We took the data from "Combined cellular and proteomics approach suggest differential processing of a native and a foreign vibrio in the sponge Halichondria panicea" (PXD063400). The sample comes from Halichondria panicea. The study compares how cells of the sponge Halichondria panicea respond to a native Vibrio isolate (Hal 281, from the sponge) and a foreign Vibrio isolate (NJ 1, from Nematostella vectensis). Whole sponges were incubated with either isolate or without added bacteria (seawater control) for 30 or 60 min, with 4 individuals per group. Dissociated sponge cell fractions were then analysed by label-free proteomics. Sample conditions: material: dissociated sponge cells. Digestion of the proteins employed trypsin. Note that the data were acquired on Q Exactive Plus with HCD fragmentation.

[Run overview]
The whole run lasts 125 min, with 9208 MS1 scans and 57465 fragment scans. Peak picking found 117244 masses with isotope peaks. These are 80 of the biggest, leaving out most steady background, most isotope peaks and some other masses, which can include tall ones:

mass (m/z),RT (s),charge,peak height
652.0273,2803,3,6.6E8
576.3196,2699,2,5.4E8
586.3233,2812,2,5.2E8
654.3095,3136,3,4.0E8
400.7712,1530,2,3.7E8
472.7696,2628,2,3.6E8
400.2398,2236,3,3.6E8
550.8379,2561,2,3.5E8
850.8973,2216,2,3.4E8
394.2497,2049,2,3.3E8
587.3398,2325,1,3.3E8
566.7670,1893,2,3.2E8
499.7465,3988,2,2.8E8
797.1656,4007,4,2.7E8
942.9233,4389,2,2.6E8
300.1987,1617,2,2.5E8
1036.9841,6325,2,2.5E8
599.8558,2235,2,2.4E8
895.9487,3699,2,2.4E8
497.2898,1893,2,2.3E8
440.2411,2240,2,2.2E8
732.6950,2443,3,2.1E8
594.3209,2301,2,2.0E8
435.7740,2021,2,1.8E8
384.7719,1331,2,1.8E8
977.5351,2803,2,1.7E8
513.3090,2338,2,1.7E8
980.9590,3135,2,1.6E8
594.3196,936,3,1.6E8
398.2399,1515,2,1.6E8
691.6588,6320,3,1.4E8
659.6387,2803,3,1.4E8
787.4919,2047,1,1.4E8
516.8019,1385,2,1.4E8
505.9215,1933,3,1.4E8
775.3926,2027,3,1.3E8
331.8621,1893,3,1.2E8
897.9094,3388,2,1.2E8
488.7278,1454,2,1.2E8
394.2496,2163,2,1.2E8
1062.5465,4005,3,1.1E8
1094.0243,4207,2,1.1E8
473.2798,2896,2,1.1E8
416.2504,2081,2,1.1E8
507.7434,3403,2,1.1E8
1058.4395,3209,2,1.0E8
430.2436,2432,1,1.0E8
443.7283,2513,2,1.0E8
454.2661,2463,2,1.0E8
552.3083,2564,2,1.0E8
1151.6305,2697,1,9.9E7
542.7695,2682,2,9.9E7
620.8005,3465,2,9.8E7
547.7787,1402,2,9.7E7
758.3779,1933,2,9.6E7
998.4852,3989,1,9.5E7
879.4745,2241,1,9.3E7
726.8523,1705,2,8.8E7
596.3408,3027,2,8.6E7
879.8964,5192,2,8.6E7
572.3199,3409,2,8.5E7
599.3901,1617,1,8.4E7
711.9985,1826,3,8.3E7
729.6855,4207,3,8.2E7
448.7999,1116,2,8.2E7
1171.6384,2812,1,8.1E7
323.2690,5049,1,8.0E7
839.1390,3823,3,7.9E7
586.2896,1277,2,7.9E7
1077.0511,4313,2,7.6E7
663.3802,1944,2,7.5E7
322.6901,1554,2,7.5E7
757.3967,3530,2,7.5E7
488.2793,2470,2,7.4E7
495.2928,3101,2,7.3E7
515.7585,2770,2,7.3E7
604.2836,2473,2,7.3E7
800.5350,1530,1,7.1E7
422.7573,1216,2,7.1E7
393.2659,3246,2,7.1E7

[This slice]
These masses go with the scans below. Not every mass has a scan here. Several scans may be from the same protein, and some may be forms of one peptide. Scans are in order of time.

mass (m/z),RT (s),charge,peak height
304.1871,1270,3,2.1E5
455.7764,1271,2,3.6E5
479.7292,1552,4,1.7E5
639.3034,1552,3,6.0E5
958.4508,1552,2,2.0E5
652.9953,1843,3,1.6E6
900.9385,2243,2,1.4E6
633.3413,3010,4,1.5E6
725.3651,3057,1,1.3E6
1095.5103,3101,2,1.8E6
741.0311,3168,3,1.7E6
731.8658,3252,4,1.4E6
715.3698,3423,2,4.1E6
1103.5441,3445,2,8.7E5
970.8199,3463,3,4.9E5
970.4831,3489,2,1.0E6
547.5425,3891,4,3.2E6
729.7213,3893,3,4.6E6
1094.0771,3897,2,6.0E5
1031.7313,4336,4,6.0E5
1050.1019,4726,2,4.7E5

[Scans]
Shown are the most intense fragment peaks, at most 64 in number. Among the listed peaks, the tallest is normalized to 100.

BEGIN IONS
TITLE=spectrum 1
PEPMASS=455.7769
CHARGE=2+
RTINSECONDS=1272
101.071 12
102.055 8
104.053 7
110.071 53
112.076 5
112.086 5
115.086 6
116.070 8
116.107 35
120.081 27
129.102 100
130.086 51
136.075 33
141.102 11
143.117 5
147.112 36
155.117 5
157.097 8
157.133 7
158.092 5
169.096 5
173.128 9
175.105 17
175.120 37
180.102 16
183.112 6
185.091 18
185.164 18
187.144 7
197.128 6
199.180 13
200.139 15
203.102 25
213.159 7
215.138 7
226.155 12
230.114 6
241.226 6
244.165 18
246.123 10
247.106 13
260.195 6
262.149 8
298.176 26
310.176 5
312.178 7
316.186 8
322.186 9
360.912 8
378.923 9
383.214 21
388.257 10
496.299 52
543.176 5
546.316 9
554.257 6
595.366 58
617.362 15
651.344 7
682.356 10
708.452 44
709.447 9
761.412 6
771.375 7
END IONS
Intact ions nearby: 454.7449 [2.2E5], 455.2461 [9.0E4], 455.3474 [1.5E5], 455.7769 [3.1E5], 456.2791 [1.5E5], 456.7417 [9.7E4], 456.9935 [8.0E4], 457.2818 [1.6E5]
Best match: TTIIVAHR, very likely
Protein: ATP-binding cassette sub-family B member 6 (ABCB6, A0A6C0SL64, Halichondria panicea)
Interpreted peaks:
175.120  y1
312.178  y2
383.214  y3
595.366  y5
708.452  y6
203.102  b2
316.186  b3
158.092  y1-NH3
185.091  b2-H2O
298.176  b3-H2O
175.105  a2
110.071  Imm-H
112.086  Imm-R-NH3

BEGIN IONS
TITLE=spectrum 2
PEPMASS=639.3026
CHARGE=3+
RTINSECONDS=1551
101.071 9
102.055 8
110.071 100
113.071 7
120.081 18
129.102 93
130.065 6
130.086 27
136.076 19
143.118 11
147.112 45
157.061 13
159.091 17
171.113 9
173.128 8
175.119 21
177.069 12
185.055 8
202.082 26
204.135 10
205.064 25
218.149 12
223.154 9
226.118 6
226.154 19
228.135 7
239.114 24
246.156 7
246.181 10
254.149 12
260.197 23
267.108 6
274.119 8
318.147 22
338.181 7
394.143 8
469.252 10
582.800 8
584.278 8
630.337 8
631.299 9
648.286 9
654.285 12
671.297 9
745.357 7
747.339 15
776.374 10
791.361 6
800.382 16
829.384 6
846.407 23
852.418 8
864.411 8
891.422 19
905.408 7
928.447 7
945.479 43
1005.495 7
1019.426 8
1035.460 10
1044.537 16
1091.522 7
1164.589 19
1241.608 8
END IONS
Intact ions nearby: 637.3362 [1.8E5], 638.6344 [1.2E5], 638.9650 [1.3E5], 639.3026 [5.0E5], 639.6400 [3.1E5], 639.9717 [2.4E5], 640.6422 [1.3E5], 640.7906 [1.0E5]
Best match: M[Oxidation]GISNDTHVVVYDNHAK, near certain
Protein: Thiosulfate/3-mercaptopyruvate sulfurtransferase (A0A6C0SMR9, Halichondria panicea)
Interpreted peaks:
147.112  y1
218.149  y2
469.252  y4
584.278  y5
747.339  y6
846.407  y7
945.479  y8
1044.537  y9
205.064  b2
318.147  b3
129.102  y1-H2O
130.086  y1-NH3
338.181  y3-NH3
829.384  y7-NH3
928.447  y8-NH3
791.361  y14-NH3^2
254.149  b3-CH4SO
671.297  b7-CH4SO
177.069  a2
143.118  GI-CO internal
171.113  GI internal
202.082  SN internal
239.114  TH internal
110.071  Imm-H
136.076  Imm-Y

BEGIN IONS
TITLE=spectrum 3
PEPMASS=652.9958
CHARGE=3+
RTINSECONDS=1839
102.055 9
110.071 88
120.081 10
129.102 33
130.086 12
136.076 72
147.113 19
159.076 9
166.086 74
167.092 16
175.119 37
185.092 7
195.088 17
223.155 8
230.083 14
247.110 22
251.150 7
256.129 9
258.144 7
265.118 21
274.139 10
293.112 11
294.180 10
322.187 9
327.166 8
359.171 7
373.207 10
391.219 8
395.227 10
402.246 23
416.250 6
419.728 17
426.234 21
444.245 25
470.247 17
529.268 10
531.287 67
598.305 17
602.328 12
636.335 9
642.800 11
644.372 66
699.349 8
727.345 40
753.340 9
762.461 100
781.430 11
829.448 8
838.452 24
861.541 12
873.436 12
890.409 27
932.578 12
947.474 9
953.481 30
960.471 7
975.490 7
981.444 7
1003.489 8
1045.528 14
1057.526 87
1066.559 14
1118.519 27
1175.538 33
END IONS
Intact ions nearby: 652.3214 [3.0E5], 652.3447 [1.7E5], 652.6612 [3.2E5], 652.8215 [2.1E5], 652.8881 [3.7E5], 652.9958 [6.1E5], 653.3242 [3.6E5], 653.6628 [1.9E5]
Best match: RNAQQEYLDGHIEGAVR via the M+1 peak, near certain
Protein: Thiosulfate/3-mercaptopyruvate sulfurtransferase (A0A6C0SMR9, Halichondria panicea)
Interpreted peaks:
175.119  y1
402.246  y4
531.287  y5
644.372  y6
781.430  y7
391.219  y7^2
838.452  y8
419.728  y8^2
953.481  y9
1066.559  y10
470.247  b4
598.305  b5
727.345  b6
890.409  b7
1003.489  b8
1118.519  b9
1175.538  b10
699.349  a6
167.092  GH-CO internal
195.088  GH internal
223.155  HI-CO internal
251.150  HI internal
265.118  EY-CO internal
293.112  EY internal
102.055  Imm-E
110.071  Imm-H
136.076  Imm-Y

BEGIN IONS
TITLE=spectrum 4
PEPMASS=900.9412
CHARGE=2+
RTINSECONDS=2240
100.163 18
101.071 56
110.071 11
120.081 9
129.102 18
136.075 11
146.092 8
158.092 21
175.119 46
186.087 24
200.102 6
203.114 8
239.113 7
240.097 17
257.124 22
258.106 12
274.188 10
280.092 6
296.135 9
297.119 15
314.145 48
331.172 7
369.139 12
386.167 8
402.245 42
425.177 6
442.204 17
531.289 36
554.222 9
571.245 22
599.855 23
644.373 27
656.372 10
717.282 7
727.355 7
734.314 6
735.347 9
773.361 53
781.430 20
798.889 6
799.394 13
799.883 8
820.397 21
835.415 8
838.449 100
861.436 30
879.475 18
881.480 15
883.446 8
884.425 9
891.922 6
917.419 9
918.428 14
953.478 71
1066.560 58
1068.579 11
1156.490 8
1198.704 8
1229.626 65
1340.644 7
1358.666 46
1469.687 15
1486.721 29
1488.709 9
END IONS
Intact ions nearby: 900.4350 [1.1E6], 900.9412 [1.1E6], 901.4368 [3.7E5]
Best match: NAQQEYLDGHIEGAVR via the M+1 peak, near certain
Protein: Thiosulfate/3-mercaptopyruvate sulfurtransferase (A0A6C0SMR9, Halichondria panicea)
Interpreted peaks:
175.119  y1
274.188  y2
402.245  y4
531.289  y5
644.373  y6
781.430  y7
838.449  y8
953.478  y9
1066.560  y10
1229.626  y11
1358.666  y12
1486.721  y13
186.087  b2
314.145  b3
442.204  b4
571.245  b5
734.314  b6
1156.490  b10
1469.687  y13-NH3
735.347  y13-NH3^2
798.889  y14-H2O^2
296.135  b3-H2O
297.119  b3-NH3
425.177  b4-NH3
554.222  b5-NH3
717.282  b6-NH3
158.092  a2
891.922  precursor-NH3^2
200.102  AQ internal
240.097  QE-H2O internal
257.124  QQ internal
258.106  QE internal
386.167  QQE internal
101.071  Imm-Q
110.071  Imm-H
136.075  Imm-Y
799.394  y14-H2O^2 iso1

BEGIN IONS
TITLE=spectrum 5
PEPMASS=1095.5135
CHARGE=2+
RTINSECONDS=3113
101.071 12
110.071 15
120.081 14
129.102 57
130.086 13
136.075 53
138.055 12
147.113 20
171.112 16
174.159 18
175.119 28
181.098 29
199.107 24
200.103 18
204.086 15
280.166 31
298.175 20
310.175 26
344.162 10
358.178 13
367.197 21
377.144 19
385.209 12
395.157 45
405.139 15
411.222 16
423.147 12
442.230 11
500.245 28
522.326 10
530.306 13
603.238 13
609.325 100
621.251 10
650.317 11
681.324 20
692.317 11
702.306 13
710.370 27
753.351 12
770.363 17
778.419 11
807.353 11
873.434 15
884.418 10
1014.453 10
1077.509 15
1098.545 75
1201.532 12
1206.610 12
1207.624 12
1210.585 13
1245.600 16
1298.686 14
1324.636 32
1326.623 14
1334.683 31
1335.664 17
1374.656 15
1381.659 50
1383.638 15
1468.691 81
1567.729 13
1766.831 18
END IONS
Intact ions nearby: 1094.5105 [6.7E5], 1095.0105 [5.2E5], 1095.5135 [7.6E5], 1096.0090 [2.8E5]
Best match: SN[Deamidated]GYPTVSGPEPQYTPTTYK via the M+2 peak, very likely
Protein: Thiosulfate/3-mercaptopyruvate sulfurtransferase (A0A6C0SMR9, Halichondria panicea)
Interpreted peaks:
147.113  y1
310.175  y2
411.222  y3
609.325  y5
710.370  y6
873.434  y7
1098.545  y9
1324.636  y11
1381.659  y12
1468.691  y13
423.147  b4
621.251  b6
807.353  b8
129.102  y1-H2O
130.086  y1-NH3
405.139  b4-H2O
603.238  b6-H2O
702.306  b7-H2O
395.157  a4
171.112  PT-CO internal
181.098  PT-H2O internal
199.107  PT internal
280.166  PTV-H2O internal
298.175  PTV internal
385.209  PTVS internal
442.230  PTVSG internal
101.071  Imm-Q
136.075  Imm-Y

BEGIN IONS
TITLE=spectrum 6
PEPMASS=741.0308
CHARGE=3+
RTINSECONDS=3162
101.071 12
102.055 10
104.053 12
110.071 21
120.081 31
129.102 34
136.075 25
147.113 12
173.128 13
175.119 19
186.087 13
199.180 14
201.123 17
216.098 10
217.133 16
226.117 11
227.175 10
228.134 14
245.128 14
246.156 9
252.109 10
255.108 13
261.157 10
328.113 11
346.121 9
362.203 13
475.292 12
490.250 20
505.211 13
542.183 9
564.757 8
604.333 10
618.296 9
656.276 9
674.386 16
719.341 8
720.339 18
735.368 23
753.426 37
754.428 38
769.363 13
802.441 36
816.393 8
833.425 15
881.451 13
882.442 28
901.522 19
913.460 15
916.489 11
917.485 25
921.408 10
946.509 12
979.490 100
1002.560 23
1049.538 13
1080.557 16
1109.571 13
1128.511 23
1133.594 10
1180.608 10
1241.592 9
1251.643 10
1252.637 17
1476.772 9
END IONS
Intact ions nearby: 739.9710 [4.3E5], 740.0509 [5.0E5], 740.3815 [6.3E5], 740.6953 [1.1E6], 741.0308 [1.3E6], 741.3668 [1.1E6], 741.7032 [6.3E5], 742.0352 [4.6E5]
Best match: INSGHM[Oxidation]IGSTNLPFMELTNK via the M+1 peak, very likely
Protein: Thiosulfate/3-mercaptopyruvate sulfurtransferase (A0A6C0SMR9, Halichondria panicea)
Interpreted peaks:
147.113  y1
261.157  y2
362.203  y3
475.292  y4
604.333  y5
735.368  y6
882.442  y7
979.490  y8
490.250  y8^2
228.134  b2
656.276  b6
769.363  b7
1128.511  b11
564.757  b11^2
1241.592  b12
129.102  y1-H2O
505.211  PFME internal
618.296  PFMEL internal
719.341  PFMELT internal
102.055  Imm-E
104.053  Imm-M
110.071  Imm-H
120.081  Imm-F
720.339  PFMELT internal iso1

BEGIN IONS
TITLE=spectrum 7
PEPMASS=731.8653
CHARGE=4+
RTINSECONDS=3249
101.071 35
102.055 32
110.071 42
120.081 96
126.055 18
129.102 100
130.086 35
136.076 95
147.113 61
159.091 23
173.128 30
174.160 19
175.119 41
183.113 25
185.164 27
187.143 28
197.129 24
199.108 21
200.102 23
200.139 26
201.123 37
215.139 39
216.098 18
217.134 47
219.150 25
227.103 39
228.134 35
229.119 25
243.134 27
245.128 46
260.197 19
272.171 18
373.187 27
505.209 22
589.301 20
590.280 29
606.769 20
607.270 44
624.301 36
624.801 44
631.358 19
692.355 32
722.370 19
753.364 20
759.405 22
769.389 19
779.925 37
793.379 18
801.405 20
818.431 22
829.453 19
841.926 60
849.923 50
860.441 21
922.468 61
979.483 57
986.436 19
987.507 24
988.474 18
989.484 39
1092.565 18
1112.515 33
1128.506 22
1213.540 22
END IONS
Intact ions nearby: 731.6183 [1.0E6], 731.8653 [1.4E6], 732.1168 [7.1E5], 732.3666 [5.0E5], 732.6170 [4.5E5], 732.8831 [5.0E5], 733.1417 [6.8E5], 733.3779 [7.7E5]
Best match: INSGHMIGSTNLPFM[Oxidation]ELTNKETMTLK via the M+1 peak, likely; INSGHMIGSTNLPFMELTNKETM[Oxidation]TLK via the M+1 peak, long shot
Protein: Thiosulfate/3-mercaptopyruvate sulfurtransferase (A0A6C0SMR9, Halichondria panicea)
Interpreted peaks for the first candidate:
147.113  y1
260.197  y2
722.370  y6
801.405  y13^2
849.923  y14^2
228.134  b2
753.364  b7
1112.515  b11
129.102  y1-H2O
130.086  y1-NH3
200.139  a2
102.055  Imm-E
110.071  Imm-H
120.081  Imm-F

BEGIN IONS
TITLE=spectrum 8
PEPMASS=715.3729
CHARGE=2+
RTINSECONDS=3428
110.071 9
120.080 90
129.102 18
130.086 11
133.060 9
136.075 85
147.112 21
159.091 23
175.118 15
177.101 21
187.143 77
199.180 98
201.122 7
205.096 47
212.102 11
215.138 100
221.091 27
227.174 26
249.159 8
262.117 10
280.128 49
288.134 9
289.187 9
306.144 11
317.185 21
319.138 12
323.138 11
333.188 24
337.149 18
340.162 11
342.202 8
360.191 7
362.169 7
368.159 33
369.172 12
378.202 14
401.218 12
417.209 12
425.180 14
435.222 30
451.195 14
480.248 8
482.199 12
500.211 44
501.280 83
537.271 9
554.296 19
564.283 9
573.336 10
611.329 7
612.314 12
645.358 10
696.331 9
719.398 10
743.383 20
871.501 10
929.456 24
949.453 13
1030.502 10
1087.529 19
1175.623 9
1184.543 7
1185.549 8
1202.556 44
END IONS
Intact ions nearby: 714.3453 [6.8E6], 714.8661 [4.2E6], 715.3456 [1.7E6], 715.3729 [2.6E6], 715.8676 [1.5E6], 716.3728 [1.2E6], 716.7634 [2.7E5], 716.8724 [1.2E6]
Best match: ILDGTWNQPAWK via the M+1 peak, near certain
Protein: Thiosulfate/3-mercaptopyruvate sulfurtransferase (A0A6C0SMR9, Halichondria panicea)
Interpreted peaks:
147.112  y1
333.188  y2
501.280  y4
743.383  y6
929.456  y7
1030.502  y8
1087.529  y9
1202.556  y10
227.174  b2
342.202  b3
129.102  y1-H2O
130.086  y1-NH3
612.314  y5-NH3
1184.543  y10-H2O
199.180  a2
340.162  NQP internal
159.091  Imm-W
1185.549  y10-H2O iso1

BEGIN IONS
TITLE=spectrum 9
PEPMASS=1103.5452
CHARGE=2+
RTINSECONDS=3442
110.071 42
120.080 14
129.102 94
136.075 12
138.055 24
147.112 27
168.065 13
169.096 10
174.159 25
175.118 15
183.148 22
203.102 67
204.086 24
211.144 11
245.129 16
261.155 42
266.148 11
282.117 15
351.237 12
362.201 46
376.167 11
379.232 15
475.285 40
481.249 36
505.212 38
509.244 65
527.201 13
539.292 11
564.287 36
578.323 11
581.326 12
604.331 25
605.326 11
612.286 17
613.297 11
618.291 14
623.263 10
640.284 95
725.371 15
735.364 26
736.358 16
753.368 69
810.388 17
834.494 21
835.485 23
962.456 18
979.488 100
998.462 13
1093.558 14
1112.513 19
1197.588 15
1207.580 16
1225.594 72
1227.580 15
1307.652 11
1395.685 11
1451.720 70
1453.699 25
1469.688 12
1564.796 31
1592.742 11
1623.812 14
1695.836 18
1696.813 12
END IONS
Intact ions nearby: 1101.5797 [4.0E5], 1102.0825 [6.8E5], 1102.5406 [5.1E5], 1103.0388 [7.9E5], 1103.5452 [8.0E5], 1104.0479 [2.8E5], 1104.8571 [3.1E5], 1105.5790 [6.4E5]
Best match: INSGHMIGSTNLPFMELTNK via the M+2 peak, near certain
Protein: Thiosulfate/3-mercaptopyruvate sulfurtransferase (A0A6C0SMR9, Halichondria panicea)
Interpreted peaks:
147.112  y1
261.155  y2
362.201  y3
475.285  y4
604.331  y5
735.364  y6
979.488  y8
1307.652  y11
1451.720  y13
1564.796  y14
1695.836  y15
509.244  b5
640.284  b6
753.368  b7
810.388  b8
998.462  b10
1112.513  b11
1225.594  b12
613.297  b12^2
129.102  y1-H2O
962.456  y8-NH3
623.263  b6-NH3
1207.580  b12-H2O
481.249  a5
612.286  a6
725.371  a7
183.148  LP-CO internal
211.144  LP internal
245.129  MI internal
282.117  SGH internal
376.167  PFM internal
505.212  PFME internal
618.291  PFMEL internal
110.071  Imm-H
120.080  Imm-F

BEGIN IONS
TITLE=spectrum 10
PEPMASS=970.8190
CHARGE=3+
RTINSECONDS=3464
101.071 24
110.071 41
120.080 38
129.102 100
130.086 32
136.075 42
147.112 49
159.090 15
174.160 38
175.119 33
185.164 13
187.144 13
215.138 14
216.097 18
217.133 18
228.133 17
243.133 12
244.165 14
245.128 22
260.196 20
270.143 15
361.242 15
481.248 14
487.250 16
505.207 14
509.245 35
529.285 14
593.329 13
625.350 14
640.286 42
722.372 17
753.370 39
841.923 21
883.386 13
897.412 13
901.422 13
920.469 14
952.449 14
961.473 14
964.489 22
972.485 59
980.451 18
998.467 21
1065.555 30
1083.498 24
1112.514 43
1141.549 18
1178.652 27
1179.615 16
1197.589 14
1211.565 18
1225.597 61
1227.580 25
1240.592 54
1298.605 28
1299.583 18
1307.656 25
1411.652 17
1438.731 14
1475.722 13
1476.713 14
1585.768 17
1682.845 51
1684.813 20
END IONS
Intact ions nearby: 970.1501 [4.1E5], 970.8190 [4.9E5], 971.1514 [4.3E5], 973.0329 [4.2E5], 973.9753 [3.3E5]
Best match: INSGHMIGSTNLPFMELTNKETMTLK via the M+3 peak, near certain
Protein: Thiosulfate/3-mercaptopyruvate sulfurtransferase (A0A6C0SMR9, Halichondria panicea)
Interpreted peaks:
147.112  y1
260.196  y2
361.242  y3
593.329  y5
722.372  y6
1065.555  y9
1178.652  y10
1438.731  y12
1585.768  y13
1682.845  y14
841.923  y14^2
228.133  b2
509.245  b5
640.286  b6
753.370  b7
897.412  b9
998.467  b10
1112.514  b11
1225.597  b12
129.102  y1-H2O
130.086  y1-NH3
980.451  b10-H2O
481.248  a5
187.144  LT-CO internal
215.138  LT internal
216.097  TN internal
217.133  PF-CO internal
243.133  EL internal
245.128  PF internal
505.207  PFME internal
110.071  Imm-H
120.080  Imm-F

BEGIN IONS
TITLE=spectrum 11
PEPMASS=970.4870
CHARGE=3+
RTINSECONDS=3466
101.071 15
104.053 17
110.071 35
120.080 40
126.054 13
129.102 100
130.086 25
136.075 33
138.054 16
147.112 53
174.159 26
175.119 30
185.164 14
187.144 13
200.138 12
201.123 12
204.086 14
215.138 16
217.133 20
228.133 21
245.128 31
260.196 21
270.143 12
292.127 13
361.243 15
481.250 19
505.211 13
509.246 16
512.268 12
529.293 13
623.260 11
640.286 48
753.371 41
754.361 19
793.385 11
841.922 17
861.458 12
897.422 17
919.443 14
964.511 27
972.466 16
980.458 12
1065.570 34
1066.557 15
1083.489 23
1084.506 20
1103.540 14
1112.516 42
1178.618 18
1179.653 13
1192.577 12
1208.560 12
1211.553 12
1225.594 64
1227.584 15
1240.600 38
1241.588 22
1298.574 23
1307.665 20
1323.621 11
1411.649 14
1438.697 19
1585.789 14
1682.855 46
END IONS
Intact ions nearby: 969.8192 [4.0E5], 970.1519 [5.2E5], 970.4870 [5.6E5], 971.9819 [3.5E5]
Best match: INSGHMIGSTNLPFMELTNKETMTLK via the M+2 peak, near certain
Protein: Thiosulfate/3-mercaptopyruvate sulfurtransferase (A0A6C0SMR9, Halichondria panicea)
Interpreted peaks:
147.112  y1
260.196  y2
361.243  y3
964.511  y8
1585.789  y13
1682.855  y14
841.922  y14^2
228.133  b2
509.246  b5
640.286  b6
753.371  b7
897.422  b9
1112.516  b11
1225.594  b12
972.466  b18^2
129.102  y1-H2O
130.086  y1-NH3
623.260  b6-NH3
980.458  b10-H2O
1208.560  b12-NH3
200.138  a2
481.250  a5
187.144  LT-CO internal
215.138  LT internal
217.133  PF-CO internal
245.128  PF internal
505.211  PFME internal
104.053  Imm-M
110.071  Imm-H
120.080  Imm-F

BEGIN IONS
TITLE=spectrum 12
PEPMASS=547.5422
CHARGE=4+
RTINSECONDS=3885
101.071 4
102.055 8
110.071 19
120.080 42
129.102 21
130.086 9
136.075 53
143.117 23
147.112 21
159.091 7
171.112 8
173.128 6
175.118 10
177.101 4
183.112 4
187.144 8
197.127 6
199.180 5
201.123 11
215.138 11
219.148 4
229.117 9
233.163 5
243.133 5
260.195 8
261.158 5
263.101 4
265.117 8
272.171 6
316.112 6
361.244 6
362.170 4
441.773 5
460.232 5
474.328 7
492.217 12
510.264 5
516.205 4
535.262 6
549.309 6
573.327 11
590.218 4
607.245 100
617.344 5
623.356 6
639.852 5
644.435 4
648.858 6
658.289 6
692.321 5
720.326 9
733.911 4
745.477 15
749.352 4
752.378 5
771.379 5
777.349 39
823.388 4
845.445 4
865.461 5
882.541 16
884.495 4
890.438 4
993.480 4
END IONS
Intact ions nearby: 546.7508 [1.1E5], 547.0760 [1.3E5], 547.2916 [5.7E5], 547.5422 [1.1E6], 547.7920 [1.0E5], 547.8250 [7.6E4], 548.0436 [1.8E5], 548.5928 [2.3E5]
Best match: RYGDDLGLEDAVHTAVLTLK via the M+1 peak, near certain
Protein: Proteasome subunit alpha type (A0A3Q8QF12, Halichondria panicea)
Interpreted peaks:
147.112  y1
260.195  y2
361.244  y3
474.328  y4
644.435  y6
745.477  y7
882.541  y8
441.773  y8^2
648.858  y12^2
733.911  y14^2
492.217  b4
607.245  b5
720.326  b6
777.349  b7
890.438  b8
129.102  y1-H2O
130.086  y1-NH3
639.852  y12-H2O^2
590.218  b5-NH3
749.352  a7
143.117  LG-CO internal
171.112  LG internal
187.144  LT-CO internal
197.127  LT-H2O internal
201.123  DL-CO internal
215.138  LT internal
229.117  DL internal
243.133  LE internal
316.112  EDA internal
102.055  Imm-E
110.071  Imm-H
136.075  Imm-Y

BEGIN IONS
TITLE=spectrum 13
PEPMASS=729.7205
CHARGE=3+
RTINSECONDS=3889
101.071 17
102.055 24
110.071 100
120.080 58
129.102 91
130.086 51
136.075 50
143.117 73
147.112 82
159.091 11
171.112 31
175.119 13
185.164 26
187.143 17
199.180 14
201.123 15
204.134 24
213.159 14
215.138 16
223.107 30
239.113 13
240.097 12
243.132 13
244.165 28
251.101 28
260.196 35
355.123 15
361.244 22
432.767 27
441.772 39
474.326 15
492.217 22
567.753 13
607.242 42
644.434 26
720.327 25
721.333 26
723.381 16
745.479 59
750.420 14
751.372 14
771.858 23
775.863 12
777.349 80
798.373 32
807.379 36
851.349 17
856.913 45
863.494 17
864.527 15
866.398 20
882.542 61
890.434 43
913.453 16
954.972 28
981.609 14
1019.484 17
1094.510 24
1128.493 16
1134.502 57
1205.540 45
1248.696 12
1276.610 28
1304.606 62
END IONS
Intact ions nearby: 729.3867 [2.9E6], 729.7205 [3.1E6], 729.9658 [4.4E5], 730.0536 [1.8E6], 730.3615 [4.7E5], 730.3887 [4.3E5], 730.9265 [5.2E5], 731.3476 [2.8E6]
Best match: RYGDDLGLEDAVHTAVLTLK via the M+1 peak, near certain
Protein: Proteasome subunit alpha type (A0A3Q8QF12, Halichondria panicea)
Interpreted peaks:
147.112  y1
260.196  y2
361.244  y3
474.326  y4
644.434  y6
745.479  y7
882.542  y8
441.772  y8^2
981.609  y9
492.217  b4
607.242  b5
720.327  b6
777.349  b7
890.434  b8
1019.484  b9
1134.502  b10
567.753  b10^2
1205.540  b11
1304.606  b12
721.333  b13^2
771.858  b14^2
807.379  b15^2
856.913  b16^2
913.453  b17^2
129.102  y1-H2O
130.086  y1-NH3
864.527  y8-H2O
432.767  y8-H2O^2
798.373  b15-H2O^2
954.972  b18-H2O^2
1276.610  a12
723.381  precursor-H2O^3
143.117  LG-CO internal
171.112  LG internal
185.164  VL-CO internal
187.143  LT-CO internal
213.159  VL internal
215.138  LT internal
239.113  HT internal
243.132  LE internal
102.055  Imm-E
110.071  Imm-H
136.075  Imm-Y

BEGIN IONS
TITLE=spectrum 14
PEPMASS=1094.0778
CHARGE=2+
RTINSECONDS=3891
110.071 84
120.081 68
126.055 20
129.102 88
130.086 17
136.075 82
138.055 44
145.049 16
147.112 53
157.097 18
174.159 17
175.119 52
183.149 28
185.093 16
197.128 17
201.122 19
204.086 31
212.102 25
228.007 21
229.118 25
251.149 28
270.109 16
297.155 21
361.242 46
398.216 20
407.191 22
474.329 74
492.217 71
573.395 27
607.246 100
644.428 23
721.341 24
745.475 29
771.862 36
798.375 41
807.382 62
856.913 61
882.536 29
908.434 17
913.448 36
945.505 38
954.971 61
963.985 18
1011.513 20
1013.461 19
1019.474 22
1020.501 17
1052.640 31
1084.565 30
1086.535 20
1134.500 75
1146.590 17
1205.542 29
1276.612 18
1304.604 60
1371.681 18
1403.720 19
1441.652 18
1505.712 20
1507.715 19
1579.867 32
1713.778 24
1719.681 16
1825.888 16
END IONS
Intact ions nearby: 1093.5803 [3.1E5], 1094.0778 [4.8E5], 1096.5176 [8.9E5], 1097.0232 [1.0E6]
Best match: RYGDDLGLEDAVHTAVLTLK via the M+1 peak, near certain
Protein: Proteasome subunit alpha type (A0A3Q8QF12, Halichondria panicea)
Interpreted peaks:
147.112  y1
361.242  y3
474.329  y4
573.395  y5
644.428  y6
745.475  y7
882.536  y8
1052.640  y10
1579.867  y15
492.217  b4
607.246  b5
1019.474  b9
1134.500  b10
1205.542  b11
1304.604  b12
1441.652  b13
721.341  b13^2
771.862  b14^2
807.382  b15^2
856.913  b16^2
1825.888  b17
913.448  b17^2
963.985  b18^2
1020.501  b19^2
129.102  y1-H2O
130.086  y1-NH3
798.375  b15-H2O^2
954.971  b18-H2O^2
1011.513  b19-H2O^2
1276.612  a12
1084.565  precursor-H2O^2
201.122  DL-CO internal
229.118  DL internal
110.071  Imm-H
136.075  Imm-Y

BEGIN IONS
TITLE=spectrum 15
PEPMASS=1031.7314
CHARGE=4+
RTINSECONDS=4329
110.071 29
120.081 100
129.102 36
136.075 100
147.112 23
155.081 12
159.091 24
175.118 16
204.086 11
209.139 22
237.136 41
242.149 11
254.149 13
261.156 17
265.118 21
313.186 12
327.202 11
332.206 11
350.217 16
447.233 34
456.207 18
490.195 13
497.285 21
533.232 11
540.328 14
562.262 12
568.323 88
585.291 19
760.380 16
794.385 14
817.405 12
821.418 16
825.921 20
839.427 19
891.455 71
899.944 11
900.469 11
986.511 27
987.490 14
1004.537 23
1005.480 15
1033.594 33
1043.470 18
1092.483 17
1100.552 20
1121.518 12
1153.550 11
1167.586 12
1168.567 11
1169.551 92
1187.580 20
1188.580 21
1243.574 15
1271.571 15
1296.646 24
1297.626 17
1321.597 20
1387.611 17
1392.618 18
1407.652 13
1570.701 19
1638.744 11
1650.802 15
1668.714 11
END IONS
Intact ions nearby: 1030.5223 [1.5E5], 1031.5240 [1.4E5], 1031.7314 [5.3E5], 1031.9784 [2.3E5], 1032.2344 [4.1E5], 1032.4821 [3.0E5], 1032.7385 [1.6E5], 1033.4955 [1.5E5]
Best match: HVLFAPSSFNSYGSSGFPGVSDTIFEATQSGKEEDWNK via the M+1 peak, near certain
Protein: Aminopeptidase NAALADL1 (A0A6C0SLC2, Halichondria panicea)
Interpreted peaks:
147.112  y1
261.156  y2
447.233  y3
562.262  y4
1005.480  y8
1092.483  y9
1321.597  y11
1392.618  y12
1169.551  y21^2
1271.571  y23^2
237.136  b2
350.217  b3
497.285  b4
568.323  b5
839.427  b8
986.511  b9
1100.552  b10
1187.580  b11
1407.652  b13
1638.744  b16
129.102  y1-H2O
332.206  b3-H2O
821.418  b8-H2O
585.291  b11-H2O^2
209.139  a2
540.328  a5
155.081  PG internal
254.149  PGV internal
456.207  PGVSD internal
533.232  PSSFN internal
110.071  Imm-H
120.081  Imm-F
136.075  Imm-Y
159.091  Imm-W
1188.580  b11 iso1

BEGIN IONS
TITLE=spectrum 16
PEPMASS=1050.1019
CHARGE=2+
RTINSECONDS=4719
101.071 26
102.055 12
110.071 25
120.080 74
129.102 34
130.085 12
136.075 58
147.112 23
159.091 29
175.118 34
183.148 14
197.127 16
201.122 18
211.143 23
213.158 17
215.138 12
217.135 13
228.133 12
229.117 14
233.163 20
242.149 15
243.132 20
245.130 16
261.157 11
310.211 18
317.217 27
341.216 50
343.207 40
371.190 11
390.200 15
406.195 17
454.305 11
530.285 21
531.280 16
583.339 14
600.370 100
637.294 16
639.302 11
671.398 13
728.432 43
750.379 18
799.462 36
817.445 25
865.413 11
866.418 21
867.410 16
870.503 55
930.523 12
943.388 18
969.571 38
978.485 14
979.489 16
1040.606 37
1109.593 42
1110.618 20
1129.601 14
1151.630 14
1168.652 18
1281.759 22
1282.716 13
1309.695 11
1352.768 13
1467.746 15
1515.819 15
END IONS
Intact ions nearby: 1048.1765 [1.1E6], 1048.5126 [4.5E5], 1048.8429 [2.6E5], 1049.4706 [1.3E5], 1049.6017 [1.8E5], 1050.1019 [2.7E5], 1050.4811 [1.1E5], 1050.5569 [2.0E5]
Best match: LVQIEYALQAVAAGAPSVGIK via the M+1 peak, near certain
Protein: Proteasome subunit alpha type (A0A3Q8QF12, Halichondria panicea)
Interpreted peaks:
147.112  y1
317.217  y3
600.370  y6
671.398  y7
728.432  y8
799.462  y9
870.503  y10
969.571  y11
1040.606  y12
1168.652  y13
1281.759  y14
1352.768  y15
213.158  b2
341.216  b3
454.305  b4
583.339  b5
817.445  b7
930.523  b8
129.102  y1-H2O
130.085  y1-NH3
1151.630  y13-NH3
1282.716  b12-NH3
215.138  IE-CO internal
228.133  VQ internal
242.149  QI internal
243.132  IE internal
371.190  QIE internal
406.195  IEY internal
101.071  Imm-Q
102.055  Imm-E
136.075  Imm-Y

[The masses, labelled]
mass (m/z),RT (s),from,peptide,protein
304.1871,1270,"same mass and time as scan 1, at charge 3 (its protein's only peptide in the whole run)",TTIIVAHR,ABCB6 (rests on one peptide)
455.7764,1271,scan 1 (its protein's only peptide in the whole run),TTIIVAHR,ABCB6 (rests on one peptide)
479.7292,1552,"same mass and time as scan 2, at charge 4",M[Oxidation]GISNDTHVVVYDNHAK,Thiosulfate/3-mercaptopyruvate sulfurtransferase (A0A6C0SMR9)
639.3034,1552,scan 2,M[Oxidation]GISNDTHVVVYDNHAK,Thiosulfate/3-mercaptopyruvate sulfurtransferase (A0A6C0SMR9)
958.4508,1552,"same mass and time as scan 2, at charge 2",M[Oxidation]GISNDTHVVVYDNHAK,Thiosulfate/3-mercaptopyruvate sulfurtransferase (A0A6C0SMR9)
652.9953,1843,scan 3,RNAQQEYLDGHIEGAVR via the M+1 peak,Thiosulfate/3-mercaptopyruvate sulfurtransferase (A0A6C0SMR9)
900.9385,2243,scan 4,NAQQEYLDGHIEGAVR via the M+1 peak,Thiosulfate/3-mercaptopyruvate sulfurtransferase (A0A6C0SMR9)
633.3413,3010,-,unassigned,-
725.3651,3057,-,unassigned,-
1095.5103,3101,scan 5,SN[Deamidated]GYPTVSGPEPQYTPTTYK via the M+2 peak,Thiosulfate/3-mercaptopyruvate sulfurtransferase (A0A6C0SMR9)
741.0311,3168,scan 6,INSGHM[Oxidation]IGSTNLPFMELTNK via the M+1 peak,Thiosulfate/3-mercaptopyruvate sulfurtransferase (A0A6C0SMR9)
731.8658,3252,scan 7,INSGHMIGSTNLPFM[Oxidation]ELTNKETMTLK via the M+1 peak (site uncertain),Thiosulfate/3-mercaptopyruvate sulfurtransferase (A0A6C0SMR9)
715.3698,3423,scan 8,ILDGTWNQPAWK via the M+1 peak,Thiosulfate/3-mercaptopyruvate sulfurtransferase (A0A6C0SMR9)
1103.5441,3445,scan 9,INSGHMIGSTNLPFMELTNK via the M+2 peak,Thiosulfate/3-mercaptopyruvate sulfurtransferase (A0A6C0SMR9)
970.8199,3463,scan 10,INSGHMIGSTNLPFMELTNKETMTLK via the M+3 peak,Thiosulfate/3-mercaptopyruvate sulfurtransferase (A0A6C0SMR9)
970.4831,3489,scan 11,INSGHMIGSTNLPFMELTNKETMTLK via the M+2 peak,Thiosulfate/3-mercaptopyruvate sulfurtransferase (A0A6C0SMR9)
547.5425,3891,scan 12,RYGDDLGLEDAVHTAVLTLK via the M+1 peak,Proteasome subunit alpha type (A0A3Q8QF12)
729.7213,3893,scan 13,RYGDDLGLEDAVHTAVLTLK via the M+1 peak,Proteasome subunit alpha type (A0A3Q8QF12)
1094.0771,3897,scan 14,RYGDDLGLEDAVHTAVLTLK via the M+1 peak,Proteasome subunit alpha type (A0A3Q8QF12)
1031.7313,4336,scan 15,HVLFAPSSFNSYGSSGFPGVSDTIFEATQSGKEEDWNK via the M+1 peak,Aminopeptidase NAALADL1 (A0A6C0SLC2)
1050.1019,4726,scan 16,LVQIEYALQAVAAGAPSVGIK via the M+1 peak,Proteasome subunit alpha type (A0A3Q8QF12)

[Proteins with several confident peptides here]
- Scans 2, 3, 4, 5, 6, 7, 8, 9, 10 and 11: 7 peptides of Thiosulfate/3-mercaptopyruvate sulfurtransferase (A0A6C0SMR9, Halichondria panicea). These scans cover residues 24-52, 82-98, 131-150 and 195-220 of its 295 residues.
- Scans 12, 13, 14 and 16: 2 peptides of Proteasome subunit alpha type (A0A3Q8QF12, Halichondria panicea). These scans cover residues 18-38 and 176-195 of its 233 residues.